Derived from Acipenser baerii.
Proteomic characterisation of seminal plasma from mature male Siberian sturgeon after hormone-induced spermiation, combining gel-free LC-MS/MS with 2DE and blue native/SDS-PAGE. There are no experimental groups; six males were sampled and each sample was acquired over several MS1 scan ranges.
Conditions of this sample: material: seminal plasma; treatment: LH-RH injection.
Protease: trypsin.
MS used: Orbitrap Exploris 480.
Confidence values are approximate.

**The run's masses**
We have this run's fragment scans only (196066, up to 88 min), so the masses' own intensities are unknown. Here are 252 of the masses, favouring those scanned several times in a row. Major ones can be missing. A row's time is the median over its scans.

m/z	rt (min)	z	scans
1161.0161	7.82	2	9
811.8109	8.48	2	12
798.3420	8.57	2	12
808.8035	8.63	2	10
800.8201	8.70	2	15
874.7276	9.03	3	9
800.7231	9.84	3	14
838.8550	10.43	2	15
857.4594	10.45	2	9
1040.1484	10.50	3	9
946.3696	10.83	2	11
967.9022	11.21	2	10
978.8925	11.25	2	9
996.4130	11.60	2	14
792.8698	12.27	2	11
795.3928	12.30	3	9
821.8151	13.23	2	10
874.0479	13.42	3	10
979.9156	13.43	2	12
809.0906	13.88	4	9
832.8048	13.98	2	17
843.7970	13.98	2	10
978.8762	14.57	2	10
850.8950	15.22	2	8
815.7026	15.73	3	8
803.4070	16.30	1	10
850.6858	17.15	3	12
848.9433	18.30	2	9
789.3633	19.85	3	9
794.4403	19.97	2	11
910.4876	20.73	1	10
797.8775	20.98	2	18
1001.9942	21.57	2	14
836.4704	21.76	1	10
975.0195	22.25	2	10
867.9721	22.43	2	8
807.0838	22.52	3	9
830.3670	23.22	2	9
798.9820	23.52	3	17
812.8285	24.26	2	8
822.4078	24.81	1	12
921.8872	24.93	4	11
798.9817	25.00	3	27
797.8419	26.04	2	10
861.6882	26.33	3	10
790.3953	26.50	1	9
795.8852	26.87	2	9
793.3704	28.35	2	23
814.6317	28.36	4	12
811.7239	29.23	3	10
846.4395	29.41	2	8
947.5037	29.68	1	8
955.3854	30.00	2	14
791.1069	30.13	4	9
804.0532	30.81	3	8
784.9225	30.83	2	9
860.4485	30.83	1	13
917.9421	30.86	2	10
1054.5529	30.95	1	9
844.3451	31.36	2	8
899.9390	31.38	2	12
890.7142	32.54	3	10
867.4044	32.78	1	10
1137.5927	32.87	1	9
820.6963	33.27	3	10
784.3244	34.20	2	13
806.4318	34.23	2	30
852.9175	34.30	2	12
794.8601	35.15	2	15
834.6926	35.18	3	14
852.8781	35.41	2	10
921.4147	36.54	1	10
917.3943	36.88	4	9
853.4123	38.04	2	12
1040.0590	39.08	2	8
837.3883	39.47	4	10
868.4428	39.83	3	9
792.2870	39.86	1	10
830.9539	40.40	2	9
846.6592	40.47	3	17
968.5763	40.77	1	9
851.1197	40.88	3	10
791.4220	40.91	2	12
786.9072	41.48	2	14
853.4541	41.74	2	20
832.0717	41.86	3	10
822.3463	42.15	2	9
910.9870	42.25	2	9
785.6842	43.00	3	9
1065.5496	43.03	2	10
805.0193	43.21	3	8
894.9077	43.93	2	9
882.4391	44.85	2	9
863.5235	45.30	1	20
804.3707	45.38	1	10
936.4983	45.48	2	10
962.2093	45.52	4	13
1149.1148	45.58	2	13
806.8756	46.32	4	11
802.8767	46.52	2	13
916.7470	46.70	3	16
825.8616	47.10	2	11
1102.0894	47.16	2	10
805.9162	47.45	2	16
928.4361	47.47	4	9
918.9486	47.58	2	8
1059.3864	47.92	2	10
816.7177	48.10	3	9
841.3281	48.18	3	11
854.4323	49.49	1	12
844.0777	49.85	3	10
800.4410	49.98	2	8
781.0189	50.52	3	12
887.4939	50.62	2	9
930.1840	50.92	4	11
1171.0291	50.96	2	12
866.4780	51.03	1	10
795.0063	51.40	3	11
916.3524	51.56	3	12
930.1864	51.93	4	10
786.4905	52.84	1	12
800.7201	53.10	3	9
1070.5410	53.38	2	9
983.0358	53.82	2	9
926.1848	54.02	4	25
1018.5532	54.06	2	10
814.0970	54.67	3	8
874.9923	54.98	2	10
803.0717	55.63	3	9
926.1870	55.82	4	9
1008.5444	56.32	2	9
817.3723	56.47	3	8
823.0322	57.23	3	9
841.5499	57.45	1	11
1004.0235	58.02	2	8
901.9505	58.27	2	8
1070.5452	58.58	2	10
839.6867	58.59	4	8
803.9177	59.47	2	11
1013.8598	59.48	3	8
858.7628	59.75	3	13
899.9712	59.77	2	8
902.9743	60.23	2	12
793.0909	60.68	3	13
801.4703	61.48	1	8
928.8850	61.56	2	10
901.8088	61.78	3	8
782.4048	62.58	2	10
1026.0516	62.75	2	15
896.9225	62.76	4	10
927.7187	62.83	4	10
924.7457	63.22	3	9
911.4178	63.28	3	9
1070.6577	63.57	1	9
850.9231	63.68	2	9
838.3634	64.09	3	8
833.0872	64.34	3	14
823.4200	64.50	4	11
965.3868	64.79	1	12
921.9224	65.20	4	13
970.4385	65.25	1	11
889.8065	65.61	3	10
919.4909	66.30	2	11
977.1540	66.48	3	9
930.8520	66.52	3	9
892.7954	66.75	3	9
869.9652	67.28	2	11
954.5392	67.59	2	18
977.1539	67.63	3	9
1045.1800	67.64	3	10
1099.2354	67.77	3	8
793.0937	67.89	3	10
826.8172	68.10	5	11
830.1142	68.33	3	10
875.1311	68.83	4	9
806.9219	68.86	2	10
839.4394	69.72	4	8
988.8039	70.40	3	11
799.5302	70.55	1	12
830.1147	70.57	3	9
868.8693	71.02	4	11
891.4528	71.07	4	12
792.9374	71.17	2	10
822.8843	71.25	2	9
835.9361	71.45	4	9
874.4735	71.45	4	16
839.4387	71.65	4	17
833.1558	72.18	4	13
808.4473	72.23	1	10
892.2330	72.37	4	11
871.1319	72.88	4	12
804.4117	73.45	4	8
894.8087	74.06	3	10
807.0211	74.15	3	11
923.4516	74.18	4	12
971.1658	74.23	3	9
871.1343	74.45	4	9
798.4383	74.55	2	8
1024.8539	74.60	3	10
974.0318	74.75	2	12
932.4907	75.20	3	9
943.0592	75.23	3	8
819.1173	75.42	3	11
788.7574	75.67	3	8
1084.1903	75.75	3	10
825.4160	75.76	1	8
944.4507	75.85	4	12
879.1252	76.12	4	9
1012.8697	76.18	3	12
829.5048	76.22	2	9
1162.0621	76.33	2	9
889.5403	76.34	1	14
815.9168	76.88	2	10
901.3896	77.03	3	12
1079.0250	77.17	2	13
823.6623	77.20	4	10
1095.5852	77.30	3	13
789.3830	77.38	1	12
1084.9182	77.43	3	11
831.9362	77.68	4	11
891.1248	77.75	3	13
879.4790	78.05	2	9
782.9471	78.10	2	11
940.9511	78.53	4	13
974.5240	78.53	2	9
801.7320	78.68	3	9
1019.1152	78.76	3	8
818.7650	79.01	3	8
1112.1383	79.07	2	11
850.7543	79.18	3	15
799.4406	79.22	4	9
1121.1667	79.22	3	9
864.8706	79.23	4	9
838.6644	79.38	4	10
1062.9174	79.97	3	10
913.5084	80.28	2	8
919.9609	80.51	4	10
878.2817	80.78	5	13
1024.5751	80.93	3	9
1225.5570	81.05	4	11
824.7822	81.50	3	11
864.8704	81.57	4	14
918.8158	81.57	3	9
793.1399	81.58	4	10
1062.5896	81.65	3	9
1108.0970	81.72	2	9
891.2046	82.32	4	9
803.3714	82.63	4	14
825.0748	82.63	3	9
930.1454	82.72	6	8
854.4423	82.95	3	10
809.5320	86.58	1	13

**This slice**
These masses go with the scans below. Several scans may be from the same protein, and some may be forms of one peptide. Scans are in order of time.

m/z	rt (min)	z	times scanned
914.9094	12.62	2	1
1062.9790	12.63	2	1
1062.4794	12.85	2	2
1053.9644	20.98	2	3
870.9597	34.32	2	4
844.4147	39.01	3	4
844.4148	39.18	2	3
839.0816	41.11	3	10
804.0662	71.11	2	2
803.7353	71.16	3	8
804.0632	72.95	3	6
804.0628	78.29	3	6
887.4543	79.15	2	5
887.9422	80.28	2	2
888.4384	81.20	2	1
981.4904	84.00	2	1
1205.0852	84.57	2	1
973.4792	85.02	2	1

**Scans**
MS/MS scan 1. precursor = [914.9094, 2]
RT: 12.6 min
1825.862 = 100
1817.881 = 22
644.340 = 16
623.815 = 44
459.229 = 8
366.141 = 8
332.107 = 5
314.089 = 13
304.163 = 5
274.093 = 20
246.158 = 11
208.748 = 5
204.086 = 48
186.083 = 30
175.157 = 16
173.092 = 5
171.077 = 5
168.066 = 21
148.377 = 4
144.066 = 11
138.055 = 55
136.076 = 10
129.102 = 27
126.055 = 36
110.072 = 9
Fragment matches: no assignments
Best hit: not identified

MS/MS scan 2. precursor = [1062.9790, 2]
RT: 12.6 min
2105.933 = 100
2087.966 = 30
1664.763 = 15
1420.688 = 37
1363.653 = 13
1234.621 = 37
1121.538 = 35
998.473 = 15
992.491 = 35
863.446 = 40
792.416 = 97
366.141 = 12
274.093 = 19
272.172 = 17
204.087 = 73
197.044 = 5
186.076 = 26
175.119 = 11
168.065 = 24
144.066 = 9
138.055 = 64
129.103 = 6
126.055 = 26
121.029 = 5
Fragment matches: y1 = 175.119, y2 = 272.172, y7 = 792.416, y8 = 863.446, y9 = 992.491, y10 = 1121.538, y11 = 1234.621, y12 = 1363.653, y13 = 1420.688, y15 = 1664.763
Best hit: QTETDEGELEEAPHATNPR with an M+1 precursor
Match confidence: 98%
From: Antithrombin-III (EOD39_11455, A0A444UNQ6, Acipenser ruthenus)

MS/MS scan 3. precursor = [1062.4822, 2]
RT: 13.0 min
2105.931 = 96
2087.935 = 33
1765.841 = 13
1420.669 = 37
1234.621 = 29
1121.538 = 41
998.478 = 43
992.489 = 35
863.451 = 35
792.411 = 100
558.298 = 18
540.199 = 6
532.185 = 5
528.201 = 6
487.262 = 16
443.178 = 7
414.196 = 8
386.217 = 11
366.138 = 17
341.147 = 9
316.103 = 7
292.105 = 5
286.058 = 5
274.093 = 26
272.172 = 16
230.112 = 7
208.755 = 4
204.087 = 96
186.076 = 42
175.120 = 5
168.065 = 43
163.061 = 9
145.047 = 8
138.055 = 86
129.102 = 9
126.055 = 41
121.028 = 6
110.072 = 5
Fragment matches: immonium H = 110.072, y1 = 175.120, b2 = 230.112, y2 = 272.172, b3-H2O = 341.147, y3 = 386.217, b4-NH3 = 443.178, y4 = 487.262, y5 = 558.298, y7 = 792.411, y8 = 863.451, y9 = 992.489, y10 = 1121.538, y11 = 1234.621, y13 = 1420.669
Best hit: QTETDEGELEEAPHATNPR
Match confidence: 99%
From: Antithrombin-III (EOD39_11455, A0A444UNQ6, Acipenser ruthenus)

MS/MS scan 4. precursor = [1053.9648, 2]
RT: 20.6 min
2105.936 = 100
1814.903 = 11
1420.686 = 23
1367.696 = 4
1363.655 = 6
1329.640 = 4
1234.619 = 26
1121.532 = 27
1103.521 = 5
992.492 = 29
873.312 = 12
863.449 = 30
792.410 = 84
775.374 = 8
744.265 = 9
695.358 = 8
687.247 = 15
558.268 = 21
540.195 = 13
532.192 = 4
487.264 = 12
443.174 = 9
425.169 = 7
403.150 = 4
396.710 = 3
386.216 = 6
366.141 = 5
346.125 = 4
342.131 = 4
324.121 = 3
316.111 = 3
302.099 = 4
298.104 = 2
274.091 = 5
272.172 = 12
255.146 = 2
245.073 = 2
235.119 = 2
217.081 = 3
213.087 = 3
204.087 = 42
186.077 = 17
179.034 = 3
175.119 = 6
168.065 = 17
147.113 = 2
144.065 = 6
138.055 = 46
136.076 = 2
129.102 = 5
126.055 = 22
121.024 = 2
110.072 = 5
Against scan 3, the neutral mass is about 17.03 Da lighter. The peaks in common include scan 3's y3, y4, y7, y8, y9, y10, y11 and y13.
Fragment matches: immonium H = 110.072, y1 = 175.119, b2 = 213.087, internal TD = 217.081, internal PH = 235.119, y2-NH3 = 255.146, y2 = 272.172, internal DEG = 302.099, b3-H2O = 324.121, b3 = 342.131, internal ETD = 346.125, y3 = 386.216, b4-H2O = 425.169, b4 = 443.174, y4 = 487.264, b5-H2O = 540.195, b6 = 687.247, y6 = 695.358, b7 = 744.265, y14(2+) = 775.374, y7 = 792.410, y8 = 863.449, b8 = 873.312, y9 = 992.492, y10-H2O = 1103.521, y10 = 1121.532, y11 = 1234.619, y12 = 1363.655, y13 = 1420.686
Best hit: [-17.0265]-QTETDEGELEEAPHATNPR
Match confidence: 99%
From: Antithrombin-III (EOD39_11455, A0A444UNQ6, Acipenser ruthenus)

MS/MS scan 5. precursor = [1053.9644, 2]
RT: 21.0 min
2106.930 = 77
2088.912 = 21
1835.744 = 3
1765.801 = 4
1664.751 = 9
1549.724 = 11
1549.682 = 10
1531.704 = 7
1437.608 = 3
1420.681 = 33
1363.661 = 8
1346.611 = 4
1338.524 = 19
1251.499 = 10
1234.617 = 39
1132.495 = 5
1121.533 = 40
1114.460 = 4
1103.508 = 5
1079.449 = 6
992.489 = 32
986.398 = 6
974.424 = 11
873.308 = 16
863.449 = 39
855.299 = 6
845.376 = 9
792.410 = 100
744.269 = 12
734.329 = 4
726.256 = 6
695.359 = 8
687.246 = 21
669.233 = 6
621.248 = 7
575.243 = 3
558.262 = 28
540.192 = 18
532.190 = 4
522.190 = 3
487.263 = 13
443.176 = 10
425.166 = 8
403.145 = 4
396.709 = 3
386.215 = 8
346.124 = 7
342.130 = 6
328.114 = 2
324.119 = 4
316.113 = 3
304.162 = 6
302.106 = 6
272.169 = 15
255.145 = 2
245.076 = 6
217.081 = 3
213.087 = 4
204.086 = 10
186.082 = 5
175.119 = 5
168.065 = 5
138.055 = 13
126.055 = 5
Same precursor as scan 4 and at about the same time. Recurring here: scan 4's y6, y7, y8, y9, y10, y11, y12 and y13.
Fragment matches: y1 = 175.119, b2 = 213.087, internal TD = 217.081, internal DE = 245.076, y2-NH3 = 255.145, y2 = 272.169, internal EGE = 316.113, b3-H2O = 324.119, internal ETD-H2O = 328.114, b3 = 342.130, internal ETD = 346.124, y3 = 386.215, internal TDEG = 403.145, b4-H2O = 425.166, b4 = 443.176, y4 = 487.263, b5-H2O = 540.192, b6-H2O = 669.233, b6 = 687.246, y6 = 695.359, b7-H2O = 726.256, b7 = 744.269, y7 = 792.410, b8-H2O = 855.299, y8 = 863.449, b8 = 873.308, b9 = 986.398, y9 = 992.489, y10 = 1121.533, y11 = 1234.617, y12 = 1363.661, y13 = 1420.681, y14-H2O = 1531.704, y14 = 1549.724, y15 = 1664.751, y16 = 1765.801, b17 = 1835.744, prec = 2106.930
Best hit: [-17.0265]-QTETDEGELEEAPHATNPR
Match confidence: 99%
From: Antithrombin-III (EOD39_11455, A0A444UNQ6, Acipenser ruthenus)

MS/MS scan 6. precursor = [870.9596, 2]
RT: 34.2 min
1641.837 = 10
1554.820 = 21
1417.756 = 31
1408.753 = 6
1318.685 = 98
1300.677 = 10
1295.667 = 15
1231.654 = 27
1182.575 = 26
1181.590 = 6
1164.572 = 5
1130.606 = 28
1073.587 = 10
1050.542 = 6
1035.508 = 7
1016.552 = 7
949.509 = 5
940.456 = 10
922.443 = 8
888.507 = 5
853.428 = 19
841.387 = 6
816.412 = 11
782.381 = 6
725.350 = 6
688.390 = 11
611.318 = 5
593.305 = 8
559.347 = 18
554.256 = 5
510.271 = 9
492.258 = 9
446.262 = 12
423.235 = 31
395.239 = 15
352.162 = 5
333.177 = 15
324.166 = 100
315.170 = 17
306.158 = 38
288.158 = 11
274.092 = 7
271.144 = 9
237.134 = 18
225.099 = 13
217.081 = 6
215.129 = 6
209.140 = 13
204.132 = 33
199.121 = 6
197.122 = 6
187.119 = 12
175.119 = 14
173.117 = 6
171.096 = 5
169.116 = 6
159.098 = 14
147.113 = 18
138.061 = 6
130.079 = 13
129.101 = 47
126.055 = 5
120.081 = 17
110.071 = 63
Fragment matches: immonium H = 110.071, y1-H2O = 129.101, y1 = 147.113, y2 = 204.132, internal HV-CO = 209.140, internal SH = 225.099, internal HV = 237.134, internal VST = 288.158, b3-H2O = 306.158, y3-H2O = 315.170, b3 = 324.166, y3 = 333.177, a4 = 395.239, b4 = 423.235, y4 = 446.262, b5-H2O = 492.258, b5 = 510.271, y5 = 559.347, b6-H2O = 593.305, b6 = 611.318, y6 = 688.390, b8 = 725.350, b9 = 782.381, b10 = 853.428, y8 = 888.507, b11-H2O = 922.443, b11 = 940.456, y10 = 1016.552, b12-H2O = 1035.508, y11 = 1073.587, y12 = 1130.606, b13-H2O = 1164.572, b13 = 1182.575, y13 = 1231.654, b14 = 1295.667, y14-H2O = 1300.677, y14 = 1318.685, b15 = 1408.753, y15 = 1417.756, y16 = 1554.820, y17 = 1641.837
Best hit: VSHVSTGGGASLELLEGK
Match confidence: 99%
From: Phosphoglycerate kinase (PGK, Q76BD4, Acipenser baerii)

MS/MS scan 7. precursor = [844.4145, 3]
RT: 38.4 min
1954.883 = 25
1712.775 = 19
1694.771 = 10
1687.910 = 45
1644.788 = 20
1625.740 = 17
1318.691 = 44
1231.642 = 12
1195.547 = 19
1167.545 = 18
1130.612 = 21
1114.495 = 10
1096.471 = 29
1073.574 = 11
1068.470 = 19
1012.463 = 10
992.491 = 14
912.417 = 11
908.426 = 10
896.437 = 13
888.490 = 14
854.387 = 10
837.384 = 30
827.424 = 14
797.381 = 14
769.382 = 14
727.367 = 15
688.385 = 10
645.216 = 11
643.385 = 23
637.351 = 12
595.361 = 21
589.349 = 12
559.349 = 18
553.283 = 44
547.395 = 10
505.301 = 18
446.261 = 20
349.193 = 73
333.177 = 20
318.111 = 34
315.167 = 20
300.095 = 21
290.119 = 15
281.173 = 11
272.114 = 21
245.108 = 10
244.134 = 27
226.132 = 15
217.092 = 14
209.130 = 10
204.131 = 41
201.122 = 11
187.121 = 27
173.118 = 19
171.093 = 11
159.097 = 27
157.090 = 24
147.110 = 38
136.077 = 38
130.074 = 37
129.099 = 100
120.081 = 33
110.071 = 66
Compared with scan 6, the neutral mass is about 790.32 Da heavier. Recurring here: that scan's y4, y5, y6, y8, y11, y12, y13 and y14. Shifted by that mass: that scan's b3 to 1114.495 (b9 here).
Fragment matches: immonium H = 110.071, y1 = 147.110, y2 = 204.131, a2 = 290.119, b2-H2O = 300.095, y3-H2O = 315.167, b2 = 318.111, y3 = 333.177, y4 = 446.261, y5 = 559.349, b5-H2O = 645.216, y6 = 688.385, y16-NH3(2+) = 769.382, y8 = 888.490, y11 = 1073.574, b9-H2O = 1096.471, b9 = 1114.495, y12 = 1130.612, b10-H2O = 1195.547, y13 = 1231.642, y14 = 1318.691, b16-H2O = 1625.740, b17-H2O = 1712.775, b19-H2O = 1954.883
Best hit: W[+15.9949]DTEDKVSHVSTGGGASLELLEGK
Match confidence: 70%
From: Phosphoglycerate kinase (PGK, Q76BD4, Acipenser baerii), if the peptide is right

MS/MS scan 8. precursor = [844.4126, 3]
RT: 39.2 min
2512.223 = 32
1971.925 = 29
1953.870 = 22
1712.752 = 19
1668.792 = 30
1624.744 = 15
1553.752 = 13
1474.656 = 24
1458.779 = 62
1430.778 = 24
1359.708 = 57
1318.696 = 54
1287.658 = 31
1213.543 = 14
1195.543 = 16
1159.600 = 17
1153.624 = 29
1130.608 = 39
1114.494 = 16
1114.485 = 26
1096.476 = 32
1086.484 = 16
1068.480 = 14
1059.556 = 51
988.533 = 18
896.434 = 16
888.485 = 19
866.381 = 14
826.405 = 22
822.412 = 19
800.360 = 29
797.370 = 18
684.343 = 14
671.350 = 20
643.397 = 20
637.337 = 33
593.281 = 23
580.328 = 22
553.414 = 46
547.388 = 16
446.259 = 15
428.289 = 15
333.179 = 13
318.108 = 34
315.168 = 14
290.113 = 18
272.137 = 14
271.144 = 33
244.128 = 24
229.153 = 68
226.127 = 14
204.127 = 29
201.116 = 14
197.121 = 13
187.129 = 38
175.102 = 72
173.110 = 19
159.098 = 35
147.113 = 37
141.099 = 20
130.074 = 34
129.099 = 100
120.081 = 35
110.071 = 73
Fragment matches: immonium H = 110.071, y1 = 147.113, a2 = 290.113, y3-H2O = 315.168, b2 = 318.108, y3 = 333.179, y4 = 446.259, y6-NH3 = 671.350, a9 = 1086.484, b9-H2O = 1096.476, b9 = 1114.485, y12 = 1130.608, b10-H2O = 1195.543, b10 = 1213.543, y14 = 1318.696, b17-H2O = 1712.752
Best hit: W[+15.9949]DTEDKVSHVSTGGGASLELLEGK
Match confidence: 40%
From: Phosphoglycerate kinase (PGK, Q76BD4, Acipenser baerii), if the peptide is right

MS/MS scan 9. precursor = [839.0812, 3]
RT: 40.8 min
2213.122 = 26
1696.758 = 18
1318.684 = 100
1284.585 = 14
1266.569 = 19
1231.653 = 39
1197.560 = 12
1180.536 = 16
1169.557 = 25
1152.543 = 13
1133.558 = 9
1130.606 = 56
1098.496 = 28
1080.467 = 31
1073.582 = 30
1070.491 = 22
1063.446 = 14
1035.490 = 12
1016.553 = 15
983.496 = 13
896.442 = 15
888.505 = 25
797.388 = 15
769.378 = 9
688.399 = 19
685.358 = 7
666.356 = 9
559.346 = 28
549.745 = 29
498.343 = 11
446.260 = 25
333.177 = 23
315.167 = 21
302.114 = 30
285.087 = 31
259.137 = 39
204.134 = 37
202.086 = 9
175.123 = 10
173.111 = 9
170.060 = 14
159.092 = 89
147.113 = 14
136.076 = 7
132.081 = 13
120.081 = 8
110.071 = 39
Against scan 6, the neutral mass is about 774.32 Da heavier. Recurring here: scan 6's y4, y5, y8, y10, y11, y12, y13 and y14. Shifted by that mass: that scan's b4 to 1197.560 (b10 here), b5 to 1284.585 (b11 here).
Fragment matches: immonium H = 110.071, y1 = 147.113, immonium W = 159.092, y2 = 204.134, b2 = 302.114, y3-H2O = 315.167, y3 = 333.177, y4 = 446.260, b9(2+) = 549.745, y5 = 559.346, y8 = 888.505, y10 = 1016.553, b20(2+) = 1035.490, y11 = 1073.582, b9-H2O = 1080.467, y12 = 1130.606, a10 = 1169.557, b10-NH3 = 1180.536, b10 = 1197.560, y13 = 1231.653, b11-H2O = 1266.569, b11 = 1284.585, y14 = 1318.684, b17-H2O = 1696.758
Best hit: WDTEDKVSHVSTGGGASLELLEGK
Match confidence: 99%
From: Phosphoglycerate kinase (PGK, Q76BD4, Acipenser baerii)

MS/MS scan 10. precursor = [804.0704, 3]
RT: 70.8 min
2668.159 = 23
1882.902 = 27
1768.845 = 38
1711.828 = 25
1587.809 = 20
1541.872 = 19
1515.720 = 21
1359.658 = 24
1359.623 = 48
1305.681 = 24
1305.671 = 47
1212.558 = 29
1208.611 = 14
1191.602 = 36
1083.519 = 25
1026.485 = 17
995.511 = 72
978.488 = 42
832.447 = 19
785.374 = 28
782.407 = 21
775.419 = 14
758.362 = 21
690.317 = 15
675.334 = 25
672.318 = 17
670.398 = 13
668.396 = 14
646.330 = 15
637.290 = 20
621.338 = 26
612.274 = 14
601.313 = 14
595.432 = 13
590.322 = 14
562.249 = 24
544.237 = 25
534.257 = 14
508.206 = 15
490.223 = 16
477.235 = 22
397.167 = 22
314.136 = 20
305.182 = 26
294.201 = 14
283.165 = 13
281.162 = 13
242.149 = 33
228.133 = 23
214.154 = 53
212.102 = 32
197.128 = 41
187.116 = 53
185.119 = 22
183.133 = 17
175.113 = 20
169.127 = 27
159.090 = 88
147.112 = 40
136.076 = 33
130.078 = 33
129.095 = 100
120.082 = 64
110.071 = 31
Fragment matches: immonium F = 120.082, immonium Y = 136.076, y1 = 147.112, immonium W = 159.090, a2 = 214.154, b2 = 242.149, y3 = 305.182, y6-NH3 = 637.290, y13(2+) = 758.362, y7 = 782.407, b17(2+) = 995.511, y18-NH3(2+) = 1026.485, y9 = 1083.519, y10 = 1212.558, y11 = 1359.623, y13 = 1515.720, y15 = 1711.828, y16 = 1768.845, y17 = 1882.902
Best hit: QIVWNGPVGVFEWDKYAN[+0.9840]GTK with an M+1 precursor
Match confidence: 80%
Other possibilities: QIVWN[+0.9840]GPVGVFEWDKYAN[+0.9840]GTK (10%)
The 1 Da shift has two readings: isotope or deamidation.
From: Phosphoglycerate kinase (PGK, Q76BD4, Acipenser baerii)

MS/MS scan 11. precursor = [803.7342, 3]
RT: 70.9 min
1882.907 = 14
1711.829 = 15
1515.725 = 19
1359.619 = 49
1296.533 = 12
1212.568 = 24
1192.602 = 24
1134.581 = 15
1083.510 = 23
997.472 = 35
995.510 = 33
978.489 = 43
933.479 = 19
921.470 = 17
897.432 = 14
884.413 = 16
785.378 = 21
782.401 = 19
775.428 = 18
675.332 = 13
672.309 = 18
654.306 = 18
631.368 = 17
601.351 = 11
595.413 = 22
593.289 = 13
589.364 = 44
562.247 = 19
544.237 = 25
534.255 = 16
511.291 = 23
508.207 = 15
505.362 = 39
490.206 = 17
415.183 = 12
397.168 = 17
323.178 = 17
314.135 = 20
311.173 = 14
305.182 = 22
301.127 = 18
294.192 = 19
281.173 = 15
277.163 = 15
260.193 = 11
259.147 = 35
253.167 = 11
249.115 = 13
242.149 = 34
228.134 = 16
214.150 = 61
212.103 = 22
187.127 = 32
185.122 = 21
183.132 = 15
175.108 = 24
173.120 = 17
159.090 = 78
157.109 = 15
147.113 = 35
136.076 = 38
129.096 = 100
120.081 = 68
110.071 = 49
Fragment matches: immonium F = 120.081, immonium Y = 136.076, y1 = 147.113, immonium W = 159.090, b2 = 242.149, y3 = 305.182, internal GPVG = 311.173, y6 = 654.306, y7 = 782.401, y8 = 897.432, b17(2+) = 995.510, y9 = 1083.510, y10 = 1212.568, y11 = 1359.619, y13 = 1515.725, y15 = 1711.829, y17 = 1882.907
Best hit: QIVWNGPVGVFEWDKYAN[+0.9840]GTK
Match confidence: 95%
From: Phosphoglycerate kinase (PGK, Q76BD4, Acipenser baerii)

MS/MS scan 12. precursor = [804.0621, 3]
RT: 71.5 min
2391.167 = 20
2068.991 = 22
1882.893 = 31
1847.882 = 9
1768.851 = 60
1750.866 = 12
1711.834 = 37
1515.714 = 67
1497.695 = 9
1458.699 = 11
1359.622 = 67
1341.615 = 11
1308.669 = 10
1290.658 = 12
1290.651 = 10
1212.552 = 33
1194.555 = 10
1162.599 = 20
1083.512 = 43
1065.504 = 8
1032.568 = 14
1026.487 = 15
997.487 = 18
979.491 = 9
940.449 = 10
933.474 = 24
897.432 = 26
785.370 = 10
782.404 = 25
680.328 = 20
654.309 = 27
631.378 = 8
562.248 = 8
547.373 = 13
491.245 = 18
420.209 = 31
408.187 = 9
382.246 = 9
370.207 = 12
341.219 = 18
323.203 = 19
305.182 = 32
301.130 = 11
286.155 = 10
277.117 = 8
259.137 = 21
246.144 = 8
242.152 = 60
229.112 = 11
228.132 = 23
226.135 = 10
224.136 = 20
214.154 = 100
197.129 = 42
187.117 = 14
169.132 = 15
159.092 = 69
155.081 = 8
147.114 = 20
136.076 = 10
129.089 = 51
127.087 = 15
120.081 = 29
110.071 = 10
Fragment matches: immonium F = 120.081, internal GP-CO = 127.087, immonium Y = 136.076, y1 = 147.114, internal GP = 155.081, immonium W = 159.092, internal PV-CO = 169.132, internal PV = 197.129, a2 = 214.154, b2 = 242.152, internal FE = 277.117, internal VW = 286.155, internal WN = 301.130, y3 = 305.182, b3 = 341.219, y4 = 420.209, y5 = 491.245, y6 = 654.309, y7 = 782.404, y8 = 897.432, y18-NH3(2+) = 1026.487, b10-H2O = 1032.568, y9-H2O = 1065.504, y9 = 1083.512, y10-H2O = 1194.555, y10 = 1212.552, b12-H2O = 1308.669, y11-H2O = 1341.615, y11 = 1359.622, y12 = 1458.699, y13-H2O = 1497.695, y13 = 1515.714, y15 = 1711.834, y16 = 1768.851, y17 = 1882.893, y18 = 2068.991
Best hit: QIVWNGPVGVFEWDKYAN[+0.9840]GTK with an M+1 precursor
Match confidence: 75%
Other possibilities: QIVWN[+0.9840]GPVGVFEWDKYAN[+0.9840]GTK (10%)
From: Phosphoglycerate kinase (PGK, Q76BD4, Acipenser baerii)

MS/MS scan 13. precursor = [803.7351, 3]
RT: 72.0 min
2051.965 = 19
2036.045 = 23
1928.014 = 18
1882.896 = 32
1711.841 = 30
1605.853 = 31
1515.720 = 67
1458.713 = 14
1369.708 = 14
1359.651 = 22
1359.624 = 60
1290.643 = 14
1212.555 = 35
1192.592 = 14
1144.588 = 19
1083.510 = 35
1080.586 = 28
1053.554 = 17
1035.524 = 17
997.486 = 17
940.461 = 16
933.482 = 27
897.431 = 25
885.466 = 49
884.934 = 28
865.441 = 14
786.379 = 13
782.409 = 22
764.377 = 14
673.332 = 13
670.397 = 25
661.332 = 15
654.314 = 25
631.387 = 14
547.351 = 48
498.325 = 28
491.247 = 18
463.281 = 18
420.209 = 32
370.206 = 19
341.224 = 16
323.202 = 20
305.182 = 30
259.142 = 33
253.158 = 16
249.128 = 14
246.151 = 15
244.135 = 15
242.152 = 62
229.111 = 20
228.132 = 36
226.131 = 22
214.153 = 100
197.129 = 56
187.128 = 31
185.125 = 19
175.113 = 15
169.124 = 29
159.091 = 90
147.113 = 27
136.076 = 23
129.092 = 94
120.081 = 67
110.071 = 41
The same precursor as scan 11. The peaks in common include scan 11's y7, y8, y9, y10, y11, y13, y15 and y17.
Fragment matches: immonium F = 120.081, immonium Y = 136.076, y1 = 147.113, immonium W = 159.091, internal PV = 197.129, a2 = 214.153, b2 = 242.152, y3 = 305.182, b3 = 341.224, y4 = 420.209, y5 = 491.247, y6 = 654.314, y7 = 782.409, y16(2+) = 884.934, y8 = 897.431, b9-H2O = 933.482, y9 = 1083.510, y10 = 1212.555, y11 = 1359.624, y12 = 1458.713, y13 = 1515.720, y15 = 1711.841, y17 = 1882.896, y18-NH3 = 2051.965
Best hit: QIVWNGPVGVFEWDKYAN[+0.9840]GTK
Match confidence: 99%
From: Phosphoglycerate kinase (PGK, Q76BD4, Acipenser baerii)

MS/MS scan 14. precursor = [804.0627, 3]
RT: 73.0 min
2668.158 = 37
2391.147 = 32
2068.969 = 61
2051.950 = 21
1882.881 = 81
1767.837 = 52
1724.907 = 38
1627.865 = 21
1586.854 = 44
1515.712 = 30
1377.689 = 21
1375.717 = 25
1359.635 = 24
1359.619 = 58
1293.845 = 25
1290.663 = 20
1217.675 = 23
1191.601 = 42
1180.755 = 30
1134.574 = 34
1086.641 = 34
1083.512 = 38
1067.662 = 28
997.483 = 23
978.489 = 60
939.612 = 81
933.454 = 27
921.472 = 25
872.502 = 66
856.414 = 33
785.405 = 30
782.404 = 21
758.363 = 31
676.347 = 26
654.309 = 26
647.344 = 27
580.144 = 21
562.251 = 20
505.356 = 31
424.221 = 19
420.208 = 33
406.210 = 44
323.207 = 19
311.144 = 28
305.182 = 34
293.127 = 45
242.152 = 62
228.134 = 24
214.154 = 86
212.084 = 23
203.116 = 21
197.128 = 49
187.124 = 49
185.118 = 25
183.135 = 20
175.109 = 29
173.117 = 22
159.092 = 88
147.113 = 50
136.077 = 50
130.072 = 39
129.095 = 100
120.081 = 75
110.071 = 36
Compared with scan 13, the neutral mass is about 0.98 Da heavier. The peaks in common include scan 13's y1, y3, y4, y6, y7, y9, y11 and y13.
Fragment matches: immonium F = 120.081, immonium Y = 136.077, y1 = 147.113, immonium W = 159.092, a2 = 214.154, b2 = 242.152, y3 = 305.182, b3-H2O = 323.207, y4 = 420.208, y6 = 654.309, y13(2+) = 758.363, y7 = 782.404, y15(2+) = 856.414, y9 = 1083.512, y11 = 1359.619, y13 = 1515.712, y18-H2O = 2051.950
Best hit: QIVWN[+0.9840]GPVGVFEWDKYAN[+0.9840]GTK
Match confidence: 80%
Other possibilities: QIVWNGPVGVFEWDKYAN[+0.9840]GTK with an M+1 precursor (15%)
From: Phosphoglycerate kinase (PGK, Q76BD4, Acipenser baerii)

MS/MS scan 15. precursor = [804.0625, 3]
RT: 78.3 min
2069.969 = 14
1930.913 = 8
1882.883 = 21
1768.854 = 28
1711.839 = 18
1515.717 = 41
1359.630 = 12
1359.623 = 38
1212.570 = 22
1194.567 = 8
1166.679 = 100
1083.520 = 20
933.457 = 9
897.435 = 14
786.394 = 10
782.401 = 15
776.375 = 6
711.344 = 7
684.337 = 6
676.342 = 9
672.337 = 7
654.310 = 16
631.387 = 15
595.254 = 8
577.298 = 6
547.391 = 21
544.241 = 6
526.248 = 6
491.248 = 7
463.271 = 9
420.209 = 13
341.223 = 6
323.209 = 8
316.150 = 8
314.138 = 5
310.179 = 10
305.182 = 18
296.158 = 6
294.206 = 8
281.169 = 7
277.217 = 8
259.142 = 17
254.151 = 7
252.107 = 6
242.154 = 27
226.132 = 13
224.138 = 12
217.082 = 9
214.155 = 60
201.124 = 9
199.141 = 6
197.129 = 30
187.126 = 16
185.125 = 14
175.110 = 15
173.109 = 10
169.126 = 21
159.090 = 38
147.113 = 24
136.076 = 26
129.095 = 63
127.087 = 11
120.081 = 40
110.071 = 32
Compared with scan 13, this peptide measures about 0.98 Da heavier. Recurring here: scan 13's y6, y7, y8, y9, y10, y11, y13 and y15.
Fragment matches: immonium F = 120.081, immonium Y = 136.076, y1 = 147.113, immonium W = 159.090, internal PV = 197.129, a2 = 214.155, b2-H2O = 224.138, b2 = 242.154, internal GPV = 254.151, y3 = 305.182, b3-H2O = 323.209, b3 = 341.223, y4 = 420.209, y5 = 491.248, y6 = 654.310, y7 = 782.401, y8 = 897.435, y17-H2O(2+) = 933.457, y9 = 1083.520, y10 = 1212.570, y11 = 1359.623, y13 = 1515.717, y15 = 1711.839, y16 = 1768.854, y18 = 2069.969
Best hit: QIVWN[+0.9840]GPVGVFEWDKYAN[+0.9840]GTK
Match confidence: 90%
From: Phosphoglycerate kinase (PGK, Q76BD4, Acipenser baerii)

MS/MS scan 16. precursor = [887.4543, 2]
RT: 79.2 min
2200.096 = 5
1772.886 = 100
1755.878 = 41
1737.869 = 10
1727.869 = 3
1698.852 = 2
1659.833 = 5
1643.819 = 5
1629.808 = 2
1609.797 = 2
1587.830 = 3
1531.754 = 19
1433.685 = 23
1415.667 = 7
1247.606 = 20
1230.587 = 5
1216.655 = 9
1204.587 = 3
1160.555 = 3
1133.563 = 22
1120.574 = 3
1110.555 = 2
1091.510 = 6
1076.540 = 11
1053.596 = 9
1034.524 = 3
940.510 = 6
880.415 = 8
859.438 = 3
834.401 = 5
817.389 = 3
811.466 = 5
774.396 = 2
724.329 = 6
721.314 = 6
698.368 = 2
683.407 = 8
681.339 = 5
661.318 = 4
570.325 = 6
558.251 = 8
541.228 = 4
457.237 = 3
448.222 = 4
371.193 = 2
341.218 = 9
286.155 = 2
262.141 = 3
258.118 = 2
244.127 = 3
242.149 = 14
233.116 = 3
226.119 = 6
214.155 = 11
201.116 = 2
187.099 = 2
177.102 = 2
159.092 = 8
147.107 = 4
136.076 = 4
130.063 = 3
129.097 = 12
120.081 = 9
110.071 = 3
Relative to scan 11, the neutral mass is about 635.29 Da lighter. Shared peaks include scan 11's b2. Shifted by that mass: that scan's y8 to 262.141 (y2 here), y9 to 448.222 (y3 here), y11 to 724.329 (y5 here), y15 to 1076.540 (y9 here), y17 to 1247.606 (y11 here).
Fragment matches: immonium F = 120.081, immonium W = 159.092, a2 = 214.155, b2 = 242.149, y2-H2O = 244.127, y2 = 262.141, b3 = 341.218, y3 = 448.222, b6-NH3 = 681.339, b6 = 698.368, y5 = 724.329, y7 = 880.415, y9 = 1076.540, y10 = 1133.563, y11-NH3 = 1230.587, y11 = 1247.606, y12-H2O = 1415.667, y12 = 1433.685, b14-H2O = 1609.797
Best hit: QIVWNGPVGVFEWDK
Match confidence: 98%
From: Phosphoglycerate kinase (PGK, Q76BD4, Acipenser baerii)

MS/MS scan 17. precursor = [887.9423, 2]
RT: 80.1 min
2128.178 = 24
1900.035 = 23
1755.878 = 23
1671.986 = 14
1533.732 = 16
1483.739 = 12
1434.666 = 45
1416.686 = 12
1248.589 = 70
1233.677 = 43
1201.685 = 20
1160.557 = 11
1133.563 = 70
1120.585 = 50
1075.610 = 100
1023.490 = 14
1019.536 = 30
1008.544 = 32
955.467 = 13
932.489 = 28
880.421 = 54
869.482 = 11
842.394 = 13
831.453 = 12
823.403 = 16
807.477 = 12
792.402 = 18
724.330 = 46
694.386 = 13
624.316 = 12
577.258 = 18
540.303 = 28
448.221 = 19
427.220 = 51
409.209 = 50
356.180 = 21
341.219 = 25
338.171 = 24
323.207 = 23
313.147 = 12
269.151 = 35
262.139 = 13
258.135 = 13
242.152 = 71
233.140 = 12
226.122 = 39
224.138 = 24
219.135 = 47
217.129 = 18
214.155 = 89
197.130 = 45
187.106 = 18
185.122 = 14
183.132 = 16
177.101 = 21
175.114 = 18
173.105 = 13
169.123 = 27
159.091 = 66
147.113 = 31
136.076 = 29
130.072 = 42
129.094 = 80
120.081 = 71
Compared with scan 16, this peptide measures about 0.98 Da heavier. Recurring here: that scan's b2, b3, y2, y3, y5, y7 and y10. Shifted by that mass: that scan's y11 to 1248.589, y12 to 1434.666.
Fragment matches: immonium F = 120.081, y1 = 147.113, immonium W = 159.091, a2 = 214.155, b2-H2O = 224.138, b2 = 242.152, y2 = 262.139, b3-H2O = 323.207, b3 = 341.219, y3 = 448.221, y4 = 577.258, b5-H2O = 624.316, y5 = 724.330, y6 = 823.403, y7 = 880.421, y10 = 1133.563, y11 = 1248.589, y12 = 1434.666, y13 = 1533.732
Best hit: QIVWN[+0.9840]GPVGVFEWDK
Match confidence: 99%
From: Phosphoglycerate kinase (PGK, Q76BD4, Acipenser baerii)

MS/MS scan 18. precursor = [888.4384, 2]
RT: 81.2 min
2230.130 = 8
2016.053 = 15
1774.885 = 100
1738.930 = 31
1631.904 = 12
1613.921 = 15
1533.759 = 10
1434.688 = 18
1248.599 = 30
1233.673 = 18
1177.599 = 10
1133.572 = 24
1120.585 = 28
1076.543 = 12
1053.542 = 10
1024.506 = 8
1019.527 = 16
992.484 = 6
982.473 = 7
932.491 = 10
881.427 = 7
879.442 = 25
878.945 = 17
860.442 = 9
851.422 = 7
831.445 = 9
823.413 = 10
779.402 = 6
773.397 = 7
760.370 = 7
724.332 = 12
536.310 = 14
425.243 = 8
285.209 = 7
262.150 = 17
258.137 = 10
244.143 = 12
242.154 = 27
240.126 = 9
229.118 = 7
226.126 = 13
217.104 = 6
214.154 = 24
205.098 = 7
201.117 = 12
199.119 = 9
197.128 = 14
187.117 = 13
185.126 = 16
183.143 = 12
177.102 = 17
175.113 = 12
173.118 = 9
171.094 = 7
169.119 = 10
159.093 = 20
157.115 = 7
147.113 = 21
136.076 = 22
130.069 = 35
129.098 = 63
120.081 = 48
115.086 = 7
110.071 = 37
Fragment matches: immonium F = 120.081, y1 = 147.113, immonium W = 159.093, a2 = 214.154, b2 = 242.154, y5 = 724.332, y6 = 823.413, prec-H2O(2+) = 878.945, prec-NH3(2+) = 879.442, y9 = 1076.543, y10 = 1133.572, y11 = 1248.599, y12 = 1434.688, y13 = 1533.759, prec = 1774.885
Best hit: QIVWN[+0.9840]GPVGVFEWDK with an M+1 precursor
Match confidence: 80%
Other possibilities: Q[+0.9840]IVWN[+0.9840]GPVGVFEWDK (10%)
The 1 Da shift has two readings: isotope or deamidation.
From: Phosphoglycerate kinase (PGK, Q76BD4, Acipenser baerii)

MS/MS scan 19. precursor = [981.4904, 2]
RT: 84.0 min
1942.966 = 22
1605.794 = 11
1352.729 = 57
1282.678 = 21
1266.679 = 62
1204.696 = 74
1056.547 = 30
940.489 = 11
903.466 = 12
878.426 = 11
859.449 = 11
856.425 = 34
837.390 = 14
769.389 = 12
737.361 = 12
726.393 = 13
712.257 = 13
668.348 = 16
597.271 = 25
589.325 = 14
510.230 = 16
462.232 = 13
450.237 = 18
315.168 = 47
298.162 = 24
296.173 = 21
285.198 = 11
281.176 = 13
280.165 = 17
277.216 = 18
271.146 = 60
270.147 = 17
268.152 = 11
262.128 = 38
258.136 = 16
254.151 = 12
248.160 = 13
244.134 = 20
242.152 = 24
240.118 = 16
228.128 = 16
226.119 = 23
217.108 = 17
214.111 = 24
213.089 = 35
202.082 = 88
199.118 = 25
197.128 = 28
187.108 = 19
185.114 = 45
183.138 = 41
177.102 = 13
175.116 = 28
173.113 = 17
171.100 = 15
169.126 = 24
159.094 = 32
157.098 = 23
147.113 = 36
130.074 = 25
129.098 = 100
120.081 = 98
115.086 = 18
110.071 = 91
Fragment matches: immonium F = 120.081, y1 = 147.113, b2 = 202.082, y2 = 248.160, b3 = 315.168, y4 = 450.237, b4 = 462.232, y6 = 668.348, y7 = 769.389, y8 = 856.425, y10 = 1056.547, y12 = 1266.679
Best hit: SNIFM[+15.9949]SPISISTAFAMTK
Match confidence: 99%
From: Antithrombin-III (EOD39_11455, A0A444UNQ6, Acipenser ruthenus)

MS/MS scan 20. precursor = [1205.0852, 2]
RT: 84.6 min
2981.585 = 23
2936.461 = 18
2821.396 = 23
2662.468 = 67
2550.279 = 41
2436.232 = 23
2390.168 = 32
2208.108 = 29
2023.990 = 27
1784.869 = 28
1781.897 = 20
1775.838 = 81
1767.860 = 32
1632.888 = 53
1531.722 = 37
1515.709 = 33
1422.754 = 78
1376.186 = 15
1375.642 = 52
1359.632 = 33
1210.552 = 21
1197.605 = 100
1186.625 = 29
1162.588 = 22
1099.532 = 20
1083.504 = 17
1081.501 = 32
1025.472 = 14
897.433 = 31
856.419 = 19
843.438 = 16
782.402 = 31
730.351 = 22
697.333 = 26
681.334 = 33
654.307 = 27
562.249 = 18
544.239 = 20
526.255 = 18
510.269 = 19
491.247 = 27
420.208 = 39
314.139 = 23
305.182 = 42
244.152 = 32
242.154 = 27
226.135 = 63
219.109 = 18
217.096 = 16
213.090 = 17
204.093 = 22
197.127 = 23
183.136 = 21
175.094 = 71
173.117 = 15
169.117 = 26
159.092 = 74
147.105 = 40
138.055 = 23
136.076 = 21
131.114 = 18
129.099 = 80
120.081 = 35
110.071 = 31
Same neutral mass as scan 11, in a different charge state, but 14 min later. Recurring here: that scan's b2, y3, y6, y7, y8, y9, y11 and y13.
Fragment matches: immonium F = 120.081, immonium Y = 136.076, immonium W = 159.092, b2 = 242.154, y3 = 305.182, y4 = 420.208, y5 = 491.247, b4-NH3 = 510.269, y6 = 654.307, b6-NH3 = 681.334, y7 = 782.402, y15(2+) = 856.419, y8 = 897.433, b19(2+) = 1081.501, y9 = 1083.504, y11 = 1359.632, y13 = 1515.709
Best hit: QIVWNGPVGVFEWDKYAN[+0.9840]GTK
Match confidence: 99%
From: Phosphoglycerate kinase (PGK, Q76BD4, Acipenser baerii)

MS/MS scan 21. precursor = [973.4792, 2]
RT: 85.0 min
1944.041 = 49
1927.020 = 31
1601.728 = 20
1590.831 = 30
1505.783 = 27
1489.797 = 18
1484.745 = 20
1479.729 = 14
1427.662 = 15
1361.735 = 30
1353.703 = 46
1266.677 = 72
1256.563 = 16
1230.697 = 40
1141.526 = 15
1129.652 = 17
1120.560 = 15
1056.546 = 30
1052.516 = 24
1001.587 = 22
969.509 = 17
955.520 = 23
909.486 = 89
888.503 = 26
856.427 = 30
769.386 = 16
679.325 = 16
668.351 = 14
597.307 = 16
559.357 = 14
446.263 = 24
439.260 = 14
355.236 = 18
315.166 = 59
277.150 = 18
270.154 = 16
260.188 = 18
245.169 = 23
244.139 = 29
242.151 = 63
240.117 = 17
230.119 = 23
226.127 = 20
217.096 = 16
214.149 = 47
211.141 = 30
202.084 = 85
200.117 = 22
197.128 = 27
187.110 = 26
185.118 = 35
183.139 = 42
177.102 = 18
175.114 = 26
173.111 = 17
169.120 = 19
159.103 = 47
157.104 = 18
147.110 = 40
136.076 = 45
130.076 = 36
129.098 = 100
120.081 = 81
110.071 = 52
Against scan 19, the neutral mass is about 16.02 Da lighter. Recurring here: that scan's b2, b3, y1, y6, y7, y8, y10 and y12.
Fragment matches: immonium F = 120.081, y1 = 147.110, b2 = 202.084, b3 = 315.166, y5 = 597.307, y6 = 668.351, y7 = 769.386, y8 = 856.427, y9 = 969.509, y10 = 1056.546, y12 = 1266.677, y13 = 1353.703, b14-NH3 = 1479.729, y14 = 1484.745
Best hit: SNIFMSPISISTAFAMTK
Match confidence: 90%
From: Antithrombin-III (EOD39_11455, A0A444UNQ6, Acipenser ruthenus)

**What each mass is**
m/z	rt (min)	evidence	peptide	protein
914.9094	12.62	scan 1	unknown	-
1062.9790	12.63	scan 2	QTETDEGELEEAPHATNPR with an M+1 precursor	Antithrombin-III (A0A444UNQ6)
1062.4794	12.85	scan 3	QTETDEGELEEAPHATNPR	Antithrombin-III (A0A444UNQ6)
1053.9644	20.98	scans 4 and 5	[-17.0265]-QTETDEGELEEAPHATNPR	Antithrombin-III (A0A444UNQ6)
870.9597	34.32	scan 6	VSHVSTGGGASLELLEGK	PGK
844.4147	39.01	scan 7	W[+15.9949]DTEDKVSHVSTGGGASLELLEGK (uncertain)	PGK, if the peptide is right
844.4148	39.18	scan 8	W[+15.9949]DTEDKVSHVSTGGGASLELLEGK (only a guess)	PGK, if the peptide is right
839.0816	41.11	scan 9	WDTEDKVSHVSTGGGASLELLEGK	PGK
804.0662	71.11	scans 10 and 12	QIVWNGPVGVFEWDKYAN[+0.9840]GTK with an M+1 precursor (uncertain)	PGK
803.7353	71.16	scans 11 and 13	QIVWNGPVGVFEWDKYAN[+0.9840]GTK	PGK
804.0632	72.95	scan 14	QIVWN[+0.9840]GPVGVFEWDKYAN[+0.9840]GTK (modification uncertain)	PGK
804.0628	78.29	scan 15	QIVWN[+0.9840]GPVGVFEWDKYAN[+0.9840]GTK	PGK
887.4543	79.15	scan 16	QIVWNGPVGVFEWDK	PGK
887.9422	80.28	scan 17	QIVWN[+0.9840]GPVGVFEWDK	PGK
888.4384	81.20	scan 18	QIVWN[+0.9840]GPVGVFEWDK with an M+1 precursor (uncertain)	PGK
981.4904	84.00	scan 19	SNIFM[+15.9949]SPISISTAFAMTK	Antithrombin-III (A0A444UNQ6)
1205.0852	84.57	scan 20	QIVWNGPVGVFEWDKYAN[+0.9840]GTK	PGK
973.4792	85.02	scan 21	SNIFMSPISISTAFAMTK	Antithrombin-III (A0A444UNQ6)

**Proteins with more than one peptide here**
- Scans 2, 3, 4, 5, 19 and 21: 2 peptides of Antithrombin-III (EOD39_11455, A0A444UNQ6, Acipenser ruthenus). These scans cover residues 1108-1126 and 1153-1170 of its 1514 residues.
- Scans 6, 9, 10, 11, 12, 13, 14, 15, 16, 17, 18 and 20: 4 peptides of Phosphoglycerate kinase (PGK, Q76BD4, Acipenser baerii). These scans cover residues 305-325 and 355-378 of its 389 residues. Scans 7 and 8 may belong here too.